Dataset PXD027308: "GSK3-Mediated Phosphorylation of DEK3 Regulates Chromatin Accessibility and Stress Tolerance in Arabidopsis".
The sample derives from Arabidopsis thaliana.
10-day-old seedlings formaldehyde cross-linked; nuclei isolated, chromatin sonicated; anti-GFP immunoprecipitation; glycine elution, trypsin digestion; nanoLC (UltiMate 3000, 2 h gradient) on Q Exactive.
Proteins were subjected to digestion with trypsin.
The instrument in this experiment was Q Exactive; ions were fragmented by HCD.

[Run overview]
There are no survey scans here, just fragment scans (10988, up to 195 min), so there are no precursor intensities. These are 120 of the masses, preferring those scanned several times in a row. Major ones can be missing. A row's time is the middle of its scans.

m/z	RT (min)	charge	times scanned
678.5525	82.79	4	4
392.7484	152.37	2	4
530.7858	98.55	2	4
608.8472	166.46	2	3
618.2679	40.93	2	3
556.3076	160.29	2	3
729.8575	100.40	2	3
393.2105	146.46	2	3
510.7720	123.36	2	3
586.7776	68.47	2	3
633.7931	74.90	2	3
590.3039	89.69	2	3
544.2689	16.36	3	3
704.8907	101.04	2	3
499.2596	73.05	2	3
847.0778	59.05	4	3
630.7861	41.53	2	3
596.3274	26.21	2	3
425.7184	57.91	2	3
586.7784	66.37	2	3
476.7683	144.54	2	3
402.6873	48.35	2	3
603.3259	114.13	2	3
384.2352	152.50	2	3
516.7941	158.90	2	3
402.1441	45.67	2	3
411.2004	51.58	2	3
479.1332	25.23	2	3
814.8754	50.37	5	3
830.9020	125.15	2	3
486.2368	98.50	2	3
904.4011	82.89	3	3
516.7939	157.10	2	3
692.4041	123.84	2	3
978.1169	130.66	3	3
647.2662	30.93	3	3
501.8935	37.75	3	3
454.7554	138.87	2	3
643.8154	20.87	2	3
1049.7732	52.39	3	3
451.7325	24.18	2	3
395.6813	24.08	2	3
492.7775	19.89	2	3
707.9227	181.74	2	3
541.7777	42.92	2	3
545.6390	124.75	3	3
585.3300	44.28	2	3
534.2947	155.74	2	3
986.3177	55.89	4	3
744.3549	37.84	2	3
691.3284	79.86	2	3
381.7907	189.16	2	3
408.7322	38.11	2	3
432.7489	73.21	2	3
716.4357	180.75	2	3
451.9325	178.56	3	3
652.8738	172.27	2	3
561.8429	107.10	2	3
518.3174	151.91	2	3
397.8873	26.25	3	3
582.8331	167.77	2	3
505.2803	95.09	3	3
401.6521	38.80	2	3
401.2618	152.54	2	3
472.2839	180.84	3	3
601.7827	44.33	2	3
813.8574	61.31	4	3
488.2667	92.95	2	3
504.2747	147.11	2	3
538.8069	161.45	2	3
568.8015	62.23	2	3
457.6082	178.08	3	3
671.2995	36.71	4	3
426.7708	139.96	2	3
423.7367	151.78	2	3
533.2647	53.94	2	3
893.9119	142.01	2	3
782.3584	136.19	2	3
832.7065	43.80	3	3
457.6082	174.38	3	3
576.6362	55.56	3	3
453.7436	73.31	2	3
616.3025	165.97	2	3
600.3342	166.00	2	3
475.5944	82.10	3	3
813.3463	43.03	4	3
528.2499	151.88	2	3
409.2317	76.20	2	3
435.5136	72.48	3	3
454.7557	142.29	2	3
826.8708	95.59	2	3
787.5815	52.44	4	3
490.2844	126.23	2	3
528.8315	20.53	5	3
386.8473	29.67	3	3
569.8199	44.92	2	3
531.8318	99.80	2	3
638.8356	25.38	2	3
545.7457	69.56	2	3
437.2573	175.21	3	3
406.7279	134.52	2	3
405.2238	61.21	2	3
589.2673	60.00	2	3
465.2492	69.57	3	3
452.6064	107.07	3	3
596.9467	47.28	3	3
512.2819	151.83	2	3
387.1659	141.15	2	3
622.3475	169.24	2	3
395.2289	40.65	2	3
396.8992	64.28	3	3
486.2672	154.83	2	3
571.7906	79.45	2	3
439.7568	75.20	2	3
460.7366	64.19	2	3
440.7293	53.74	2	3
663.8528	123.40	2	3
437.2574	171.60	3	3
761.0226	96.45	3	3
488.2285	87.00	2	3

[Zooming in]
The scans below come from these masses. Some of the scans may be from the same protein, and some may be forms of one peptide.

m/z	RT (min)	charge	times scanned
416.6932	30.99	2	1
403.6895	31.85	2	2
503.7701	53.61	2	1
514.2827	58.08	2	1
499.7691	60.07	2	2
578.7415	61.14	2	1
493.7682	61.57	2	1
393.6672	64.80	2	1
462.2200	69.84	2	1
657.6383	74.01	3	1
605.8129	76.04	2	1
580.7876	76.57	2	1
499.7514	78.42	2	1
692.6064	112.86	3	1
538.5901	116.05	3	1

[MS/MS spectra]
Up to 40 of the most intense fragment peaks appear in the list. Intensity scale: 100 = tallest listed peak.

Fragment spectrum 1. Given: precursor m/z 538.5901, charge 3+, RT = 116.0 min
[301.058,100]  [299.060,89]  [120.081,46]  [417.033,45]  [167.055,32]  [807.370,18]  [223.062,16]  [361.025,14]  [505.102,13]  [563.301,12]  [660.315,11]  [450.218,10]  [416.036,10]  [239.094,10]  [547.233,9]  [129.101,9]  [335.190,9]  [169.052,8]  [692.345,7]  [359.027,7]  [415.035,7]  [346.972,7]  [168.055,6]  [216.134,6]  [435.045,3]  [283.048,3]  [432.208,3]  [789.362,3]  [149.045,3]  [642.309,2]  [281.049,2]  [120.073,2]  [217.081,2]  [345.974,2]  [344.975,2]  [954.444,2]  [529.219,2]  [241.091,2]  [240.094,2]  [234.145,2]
Suggested sequence: SKTDDLFDELDTSK (confidence 0.99)
Protein: DNA topoisomerase 1 alpha (TOP1A, P30181) (or a close relative)
Ions assigned: 120.08 immonium F | 129.10 y1-H2O | 216.13 b2 | 234.15 y2 | 335.19 y3 | 432.21 b4 | 450.22 y4 | 529.22 b5-H2O | 547.23 b5 | 563.30 y5 | 642.31 b6-H2O | 660.32 b6 | 692.35 y6 | 807.37 y7 | 954.44 y8

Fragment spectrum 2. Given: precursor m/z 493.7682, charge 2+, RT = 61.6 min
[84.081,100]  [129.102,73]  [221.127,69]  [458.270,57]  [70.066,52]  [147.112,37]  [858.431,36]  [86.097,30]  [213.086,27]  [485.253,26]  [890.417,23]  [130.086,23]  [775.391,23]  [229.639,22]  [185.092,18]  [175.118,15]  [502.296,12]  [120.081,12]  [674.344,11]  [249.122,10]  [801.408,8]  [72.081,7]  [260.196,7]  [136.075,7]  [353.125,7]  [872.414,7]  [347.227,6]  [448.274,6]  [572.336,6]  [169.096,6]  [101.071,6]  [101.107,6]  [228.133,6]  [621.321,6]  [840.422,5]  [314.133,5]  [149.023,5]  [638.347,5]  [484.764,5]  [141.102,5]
Suggested sequence: KGYW[+3.9949]TSLK (confidence 0.90)
Protein: Large ribosomal subunit protein bL32c (rpl32, P61847)
Ions assigned: 84.08 immonium K-NH3 | 86.10 immonium L/I | 101.11 a1 | 129.10 y1-H2O | 130.09 y1-NH3 | 136.08 immonium Y | 147.11 y1 | 169.10 b2-NH3 | 260.20 y2 | 347.23 y3 | 448.27 y4 | 484.76 parent-H2O²⁺ | 485.25 parent-NH3²⁺ | 621.32 y5-NH3 | 638.35 y5 | 801.41 y6 | 840.42 b7 | 858.43 y7

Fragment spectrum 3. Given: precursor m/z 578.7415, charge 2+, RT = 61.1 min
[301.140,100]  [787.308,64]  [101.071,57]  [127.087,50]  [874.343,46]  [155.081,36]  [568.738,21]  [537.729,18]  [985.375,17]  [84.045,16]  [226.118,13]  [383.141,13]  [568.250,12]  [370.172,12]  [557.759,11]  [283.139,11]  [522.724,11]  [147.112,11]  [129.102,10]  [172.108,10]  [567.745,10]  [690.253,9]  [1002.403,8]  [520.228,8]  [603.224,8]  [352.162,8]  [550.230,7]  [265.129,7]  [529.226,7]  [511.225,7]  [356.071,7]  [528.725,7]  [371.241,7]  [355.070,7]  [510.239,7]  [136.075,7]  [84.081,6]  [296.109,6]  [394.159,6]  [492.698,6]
Suggested sequence: GPQSPSGYSC[+45.9877]K (confidence 0.90)
Protein: Germin-like protein subfamily 3 member 3 (GER3, P94072)
Ions assigned: 84.05 immonium Q-NH3 | 84.08 immonium K-NH3 | 101.07 immonium Q | 127.09 a2 | 129.10 y1-H2O | 136.08 immonium Y | 147.11 y1 | 155.08 b2 | 226.12 PQ internal | 265.13 b3-H2O | 283.14 b3 | 296.11 y2 | 352.16 b4-H2O | 370.17 b4 | 383.14 y3 | 394.16 y7²⁺ | 492.70 y9-H2O²⁺ | 550.23 y10²⁺ | 603.22 y5 | 690.25 y6 | 787.31 y7 | 874.34 y8 | 985.38 y9-NH3 | 1002.40 y9

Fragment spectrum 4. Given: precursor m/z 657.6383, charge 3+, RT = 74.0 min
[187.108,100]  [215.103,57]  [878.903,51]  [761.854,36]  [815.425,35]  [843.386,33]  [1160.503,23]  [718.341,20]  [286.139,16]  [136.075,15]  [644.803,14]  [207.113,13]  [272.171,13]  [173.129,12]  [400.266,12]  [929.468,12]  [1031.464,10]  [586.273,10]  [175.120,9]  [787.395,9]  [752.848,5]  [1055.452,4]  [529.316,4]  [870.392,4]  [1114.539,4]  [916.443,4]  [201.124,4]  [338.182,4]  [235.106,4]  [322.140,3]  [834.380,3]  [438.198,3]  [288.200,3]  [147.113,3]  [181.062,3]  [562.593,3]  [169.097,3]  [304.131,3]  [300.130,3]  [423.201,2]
Suggested sequence: DVAYSFKEDEEEEKPR (confidence 0.99)
Protein: FACT complex subunit SPT16 (SPT16, O82491)
Ions assigned: 136.08 immonium Y | 175.12 y1 | 187.11 a2 | 207.11 AY-CO internal | 215.10 b2 | 235.11 AY internal | 272.17 y2 | 286.14 b3 | 304.13 AYS-H2O internal | 322.14 AYS internal | 400.27 y3 | 562.59 y13³⁺ | 586.27 y14³⁺ | 644.80 y10²⁺ | 718.34 y11²⁺ | 752.85 y12-H2O²⁺ | 761.85 y12²⁺ | 787.40 y6 | 834.38 y13-H2O²⁺ | 843.39 y13²⁺ | 870.39 y14-NH3²⁺ | 878.90 y14²⁺ | 916.44 y7 | 1031.46 y8 | 1160.50 y9

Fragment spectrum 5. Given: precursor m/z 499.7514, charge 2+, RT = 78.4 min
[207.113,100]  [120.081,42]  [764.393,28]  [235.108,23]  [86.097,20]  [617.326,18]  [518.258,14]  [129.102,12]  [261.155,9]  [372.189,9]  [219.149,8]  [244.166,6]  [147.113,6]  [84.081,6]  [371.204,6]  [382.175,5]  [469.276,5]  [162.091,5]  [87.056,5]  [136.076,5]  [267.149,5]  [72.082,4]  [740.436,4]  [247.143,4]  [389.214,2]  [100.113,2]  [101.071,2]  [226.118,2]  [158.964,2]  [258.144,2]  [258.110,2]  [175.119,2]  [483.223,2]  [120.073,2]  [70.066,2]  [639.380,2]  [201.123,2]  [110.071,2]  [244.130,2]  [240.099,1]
Suggested sequence: SFFVQ[+0.9840]QNK (confidence 0.99)
Protein: Large ribosomal subunit protein bL32c (rpl32, P61847)
Ions assigned: 72.08 immonium V | 84.08 immonium K-NH3 | 87.06 immonium N | 101.07 immonium Q | 120.08 immonium F | 129.10 y1-H2O | 147.11 y1 | 207.11 a2 | 219.15 FV-CO internal | 235.11 b2 | 244.13 y2-NH3 | 247.14 FV internal | 258.11 Q[+0.9840]Q internal | 261.16 y2 | 371.20 y3-H2O | 372.19 y3-NH3 | 382.18 b3 | 389.21 y3 | 518.26 y4 | 617.33 y5 | 764.39 y6

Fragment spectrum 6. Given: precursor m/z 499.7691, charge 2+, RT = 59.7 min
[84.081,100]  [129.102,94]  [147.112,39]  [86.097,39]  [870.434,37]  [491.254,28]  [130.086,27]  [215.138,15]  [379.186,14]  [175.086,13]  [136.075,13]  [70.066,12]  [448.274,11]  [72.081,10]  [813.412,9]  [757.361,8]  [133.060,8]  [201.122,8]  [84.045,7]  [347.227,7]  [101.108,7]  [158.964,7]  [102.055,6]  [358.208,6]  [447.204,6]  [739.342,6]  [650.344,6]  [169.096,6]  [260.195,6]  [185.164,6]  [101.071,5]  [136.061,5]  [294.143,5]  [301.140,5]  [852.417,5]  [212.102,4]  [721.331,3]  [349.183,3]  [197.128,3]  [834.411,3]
Against scan 2, the neutral mass is about 12.00 Da heavier. Shared peaks include that scan's y1, y2, y3 and y4. Moved by the same mass: that scan's b7 to 852.42, y5 to 650.34, y6 to 813.41, y7 to 870.43.
Suggested sequence: KGYW[+15.9949]TSLK (confidence 0.90)
Protein: Large ribosomal subunit protein bL32c (rpl32, P61847)
Ions assigned: 84.08 immonium K-NH3 | 86.10 immonium L/I | 101.11 a1 | 129.10 y1-H2O | 130.09 y1-NH3 | 136.08 immonium Y | 147.11 y1 | 169.10 b2-NH3 | 201.12 SL internal | 260.20 y2 | 347.23 y3 | 349.18 b3 | 448.27 y4 | 491.25 parent-NH3²⁺ | 650.34 y5 | 721.33 b6-H2O | 739.34 b6 | 813.41 y6 | 834.41 b7-H2O | 852.42 b7 | 870.43 y7

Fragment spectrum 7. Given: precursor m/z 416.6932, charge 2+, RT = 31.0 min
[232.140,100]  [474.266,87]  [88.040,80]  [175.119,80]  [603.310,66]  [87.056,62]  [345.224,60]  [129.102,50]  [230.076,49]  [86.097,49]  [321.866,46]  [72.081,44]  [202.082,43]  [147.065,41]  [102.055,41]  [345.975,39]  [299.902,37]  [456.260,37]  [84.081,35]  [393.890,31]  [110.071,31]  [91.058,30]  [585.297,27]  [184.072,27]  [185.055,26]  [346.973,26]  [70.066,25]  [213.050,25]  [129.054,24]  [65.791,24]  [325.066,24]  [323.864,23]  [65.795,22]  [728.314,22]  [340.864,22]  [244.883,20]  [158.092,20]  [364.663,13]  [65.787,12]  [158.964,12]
Suggested sequence: NDEELGR (confidence 0.99)
Protein: Probable histone H2A.5 (At5g27670, Q94F49)
Ions assigned: 86.10 immonium L/I | 87.06 a1 | 88.04 immonium D | 102.06 immonium E | 158.09 y1-NH3 | 175.12 y1 | 202.08 a2 | 213.05 b2-NH3 | 230.08 b2 | 232.14 y2 | 345.22 y3 | 456.26 y4-H2O | 474.27 y4 | 585.30 y5-H2O | 603.31 y5

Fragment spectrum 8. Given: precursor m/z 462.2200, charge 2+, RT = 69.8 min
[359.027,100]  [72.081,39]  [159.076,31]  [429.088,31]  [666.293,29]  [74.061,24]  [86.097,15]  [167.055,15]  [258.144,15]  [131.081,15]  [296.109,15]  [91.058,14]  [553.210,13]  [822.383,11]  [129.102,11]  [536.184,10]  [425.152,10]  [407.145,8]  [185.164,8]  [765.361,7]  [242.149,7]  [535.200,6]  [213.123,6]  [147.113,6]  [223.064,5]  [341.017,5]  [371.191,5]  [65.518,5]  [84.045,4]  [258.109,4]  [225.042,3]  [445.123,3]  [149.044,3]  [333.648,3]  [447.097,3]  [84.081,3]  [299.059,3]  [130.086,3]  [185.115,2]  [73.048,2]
Suggested sequence: TGVIQEC[+45.9877]K (confidence 0.90)
Protein: hypothetical protein (AT9943_LOCUS12176, A0A7G2ENT5)
Ions assigned: 72.08 immonium V | 74.06 a1 | 84.05 immonium E-H2O | 84.08 immonium K-NH3 | 86.10 immonium L/I | 129.10 y1-H2O | 130.09 y1-NH3 | 131.08 a2 | 147.11 y1 | 159.08 b2 | 242.15 IQ internal | 258.11 QE internal | 258.14 b3 | 296.11 y2 | 333.65 y5²⁺ | 371.19 IQE internal | 407.15 y3-H2O | 425.15 y3 | 535.20 y4-H2O | 536.18 y4-NH3 | 553.21 y4 | 666.29 y5 | 765.36 y6 | 822.38 y7

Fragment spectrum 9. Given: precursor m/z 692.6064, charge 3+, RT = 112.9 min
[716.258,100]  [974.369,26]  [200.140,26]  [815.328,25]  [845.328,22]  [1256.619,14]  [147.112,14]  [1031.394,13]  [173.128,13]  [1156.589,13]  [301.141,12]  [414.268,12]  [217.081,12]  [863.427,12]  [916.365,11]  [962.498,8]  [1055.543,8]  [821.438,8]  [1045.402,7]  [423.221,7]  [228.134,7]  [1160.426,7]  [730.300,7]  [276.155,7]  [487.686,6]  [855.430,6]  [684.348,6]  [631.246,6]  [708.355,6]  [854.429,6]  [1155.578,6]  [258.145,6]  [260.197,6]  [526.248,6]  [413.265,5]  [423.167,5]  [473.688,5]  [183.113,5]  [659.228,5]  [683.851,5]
Suggested sequence: AGNEKDDDEADTVGC[+45.9877]C[+45.9877]TLK (confidence 0.90)
Protein: DNA topoisomerase 1 alpha (TOP1A, P30181) (or a close relative)
Ions assigned: 147.11 y1 | 217.08 DT internal | 258.15 EK internal | 260.20 y2 | 423.17 b8²⁺ | 487.69 b9²⁺ | 631.25 b12²⁺ | 659.23 y5 | 716.26 y6 | 730.30 b7 | 815.33 y7 | 845.33 b8 | 916.37 y8 | 974.37 b9 | 1031.39 y9 | 1045.40 b10 | 1160.43 b11

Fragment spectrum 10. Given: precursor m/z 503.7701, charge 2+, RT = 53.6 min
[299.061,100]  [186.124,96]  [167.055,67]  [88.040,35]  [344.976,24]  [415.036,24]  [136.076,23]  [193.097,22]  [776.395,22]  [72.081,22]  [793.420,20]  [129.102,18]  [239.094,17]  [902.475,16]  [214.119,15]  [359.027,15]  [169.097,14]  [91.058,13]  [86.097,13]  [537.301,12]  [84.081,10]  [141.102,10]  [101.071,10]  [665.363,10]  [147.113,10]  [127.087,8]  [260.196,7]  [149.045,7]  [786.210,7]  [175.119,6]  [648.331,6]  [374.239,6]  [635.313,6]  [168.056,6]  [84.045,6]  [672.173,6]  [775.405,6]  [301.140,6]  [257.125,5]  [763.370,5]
Suggested sequence: NVQQYNLK (confidence 0.99)
Protein: High mobility group B protein 4 (HMGB4, Q42344)
Ions assigned: 72.08 immonium V | 84.05 immonium Q-NH3 | 84.08 immonium K-NH3 | 86.10 immonium L/I | 101.07 immonium Q | 129.10 y1-H2O | 136.08 immonium Y | 147.11 y1 | 186.12 a2 | 214.12 b2 | 260.20 y2 | 374.24 y3 | 537.30 y4 | 648.33 y5-NH3 | 665.36 y5 | 776.40 y6-NH3 | 793.42 y6

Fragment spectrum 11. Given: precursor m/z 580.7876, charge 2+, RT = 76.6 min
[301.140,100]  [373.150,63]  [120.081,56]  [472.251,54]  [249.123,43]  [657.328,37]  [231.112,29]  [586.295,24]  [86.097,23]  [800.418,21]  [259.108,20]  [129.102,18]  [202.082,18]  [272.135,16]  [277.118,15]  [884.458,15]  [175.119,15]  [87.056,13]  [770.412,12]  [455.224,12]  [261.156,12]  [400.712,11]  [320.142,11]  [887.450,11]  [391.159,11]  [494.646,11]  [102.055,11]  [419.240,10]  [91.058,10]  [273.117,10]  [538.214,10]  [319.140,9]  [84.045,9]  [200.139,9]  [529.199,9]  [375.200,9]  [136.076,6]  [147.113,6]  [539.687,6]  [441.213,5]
Suggested sequence: EFNLANPNNK (confidence 0.99)
Protein: High mobility group B protein 4 (HMGB4, Q42344)
Ions assigned: 84.05 immonium E-H2O | 86.10 immonium L/I | 87.06 immonium N | 102.06 a1 | 120.08 immonium F | 129.10 y1-H2O | 147.11 y1 | 249.12 a2 | 259.11 b2-H2O | 261.16 y2 | 277.12 b2 | 373.15 b3-H2O | 375.20 y3 | 391.16 b3 | 455.22 y4-NH3 | 472.25 y4 | 586.30 y5 | 657.33 y6 | 770.41 y7 | 884.46 y8

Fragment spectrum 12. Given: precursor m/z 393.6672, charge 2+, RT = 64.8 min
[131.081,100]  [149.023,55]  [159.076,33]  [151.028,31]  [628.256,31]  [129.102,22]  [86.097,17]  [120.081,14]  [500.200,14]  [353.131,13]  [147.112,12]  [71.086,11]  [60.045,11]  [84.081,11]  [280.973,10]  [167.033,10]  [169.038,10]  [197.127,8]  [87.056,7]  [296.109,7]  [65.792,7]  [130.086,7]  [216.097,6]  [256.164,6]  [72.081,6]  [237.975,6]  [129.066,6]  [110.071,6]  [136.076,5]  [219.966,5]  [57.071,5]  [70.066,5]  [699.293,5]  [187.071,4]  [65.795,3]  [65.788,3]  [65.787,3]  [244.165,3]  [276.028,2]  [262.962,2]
Suggested sequence: SAGAFGC[+45.9877]K (confidence 0.90)
Protein: Histone deacetylase HDT3 (HDT3, Q9LZR5)
Ions assigned: 60.05 a1 | 84.08 immonium K-NH3 | 120.08 immonium F | 129.07 AG internal | 129.10 y1-H2O | 130.09 y1-NH3 | 131.08 a2 | 147.11 y1 | 159.08 b2 | 216.10 b3 | 296.11 y2 | 353.13 y3 | 500.20 y4 | 628.26 y6 | 699.29 y7

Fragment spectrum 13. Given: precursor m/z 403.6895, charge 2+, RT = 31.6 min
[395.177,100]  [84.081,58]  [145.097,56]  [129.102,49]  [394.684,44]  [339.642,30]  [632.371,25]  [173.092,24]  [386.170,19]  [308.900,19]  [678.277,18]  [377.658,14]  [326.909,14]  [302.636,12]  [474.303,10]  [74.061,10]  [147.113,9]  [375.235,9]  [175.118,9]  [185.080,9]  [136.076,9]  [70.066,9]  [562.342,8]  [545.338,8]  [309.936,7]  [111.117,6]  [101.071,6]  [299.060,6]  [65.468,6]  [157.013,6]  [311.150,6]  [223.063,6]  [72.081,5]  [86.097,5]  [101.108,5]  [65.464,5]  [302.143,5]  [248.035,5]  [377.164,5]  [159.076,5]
Suggested sequence: no peptide assigned

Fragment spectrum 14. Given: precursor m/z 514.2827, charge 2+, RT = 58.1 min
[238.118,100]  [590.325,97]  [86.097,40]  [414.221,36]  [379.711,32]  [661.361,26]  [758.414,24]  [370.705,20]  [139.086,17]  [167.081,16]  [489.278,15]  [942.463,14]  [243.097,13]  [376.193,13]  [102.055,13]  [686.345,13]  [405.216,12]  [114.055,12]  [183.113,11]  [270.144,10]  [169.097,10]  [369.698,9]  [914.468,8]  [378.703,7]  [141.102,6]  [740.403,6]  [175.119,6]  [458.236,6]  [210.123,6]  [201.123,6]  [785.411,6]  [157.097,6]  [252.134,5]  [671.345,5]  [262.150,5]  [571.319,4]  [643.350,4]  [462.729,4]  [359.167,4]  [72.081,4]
Suggested sequence: LSS[-18.0106]PATLNSR (confidence 0.90)
Protein: Trypsin (P00761, Sus scrofa), a common contaminant
Ions assigned: 86.10 immonium L/I | 139.09 S[-18.0106]P-CO internal | 141.10 PA-CO internal | 167.08 S[-18.0106]P internal | 169.10 PA internal | 175.12 y1 | 183.11 b2-H2O | 201.12 b2 | 238.12 S[-18.0106]PA internal | 252.13 b3-H2O | 262.15 y2 | 270.14 b3 | 359.17 y3-NH3 | 370.71 y7-H2O²⁺ | 376.19 y3 | 379.71 y7²⁺ | 405.22 y8-H2O²⁺ | 414.22 y8²⁺ | 489.28 y4 | 590.33 y5 | 643.35 y6-H2O | 661.36 y6 | 740.40 y7-H2O | 758.41 y7 | 914.47 y9

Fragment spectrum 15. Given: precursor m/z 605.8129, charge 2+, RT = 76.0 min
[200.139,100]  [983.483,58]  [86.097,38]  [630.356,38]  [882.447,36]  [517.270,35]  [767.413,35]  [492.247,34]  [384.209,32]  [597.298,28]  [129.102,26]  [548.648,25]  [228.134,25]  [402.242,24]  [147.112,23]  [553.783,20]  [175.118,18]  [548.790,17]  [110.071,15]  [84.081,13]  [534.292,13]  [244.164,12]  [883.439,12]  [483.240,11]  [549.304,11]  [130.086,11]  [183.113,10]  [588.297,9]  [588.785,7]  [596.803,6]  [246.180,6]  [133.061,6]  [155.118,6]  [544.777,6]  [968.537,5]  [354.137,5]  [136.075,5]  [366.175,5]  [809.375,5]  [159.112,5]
Suggested sequence: NLTDHIDNIR (confidence 0.99)
Protein: DNA topoisomerase 1 alpha (TOP1A, P30181)
Ions assigned: 86.10 immonium L/I | 110.07 immonium H | 175.12 y1 | 200.14 a2 | 228.13 b2 | 354.14 TDH internal | 366.18 DHI internal | 384.21 y6²⁺ | 402.24 y3 | 483.24 y8-H2O²⁺ | 492.25 y8²⁺ | 517.27 y4 | 548.79 y9²⁺ | 596.80 parent-H2O²⁺ | 597.30 parent-NH3²⁺ | 630.36 y5 | 767.41 y6 | 809.38 b7 | 882.45 y7 | 983.48 y8

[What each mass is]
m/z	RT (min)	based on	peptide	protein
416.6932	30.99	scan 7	NDEELGR	At5g27670
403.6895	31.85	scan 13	unlabelled	-
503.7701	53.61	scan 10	NVQQYNLK	HMGB4
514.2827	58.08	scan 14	LSS[-18.0106]PATLNSR	Trypsin (P00761) of Sus scrofa, a contaminant
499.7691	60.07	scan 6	KGYW[+15.9949]TSLK	rpl32
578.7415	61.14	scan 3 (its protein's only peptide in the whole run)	GPQSPSGYSC[+45.9877]K	GER3 (rests on one peptide)
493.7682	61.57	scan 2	KGYW[+3.9949]TSLK	rpl32
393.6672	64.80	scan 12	SAGAFGC[+45.9877]K	HDT3
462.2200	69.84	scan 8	TGVIQEC[+45.9877]K	hypothetical protein (A0A7G2ENT5)
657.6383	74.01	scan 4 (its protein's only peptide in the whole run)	DVAYSFKEDEEEEKPR	SPT16 (rests on one peptide)
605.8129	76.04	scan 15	NLTDHIDNIR	TOP1A
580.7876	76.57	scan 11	EFNLANPNNK	HMGB4
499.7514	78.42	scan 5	SFFVQ[+0.9840]QNK	rpl32
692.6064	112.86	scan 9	AGNEKDDDEADTVGC[+45.9877]C[+45.9877]TLK	TOP1A (or a close relative)
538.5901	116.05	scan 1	SKTDDLFDELDTSK	TOP1A (or a close relative)

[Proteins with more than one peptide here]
- Scans 1, 9 and 15: 3 peptides of DNA topoisomerase 1 alpha (TOP1A, P30181). These scans cover residues 601-610, 641-659 and 705-718 of its 916 residues. 2 of the peptides could also come from a close relative.
- Scans 2, 5 and 6: 2 peptides of Large ribosomal subunit protein bL32c (rpl32, P61847). These scans cover residues 23-30 and 45-52 of its 52 residues.
- Scans 10 and 11: 2 peptides of High mobility group B protein 4 (HMGB4, Q42344). These scans cover residues 52-61 and 99-106 of its 138 residues.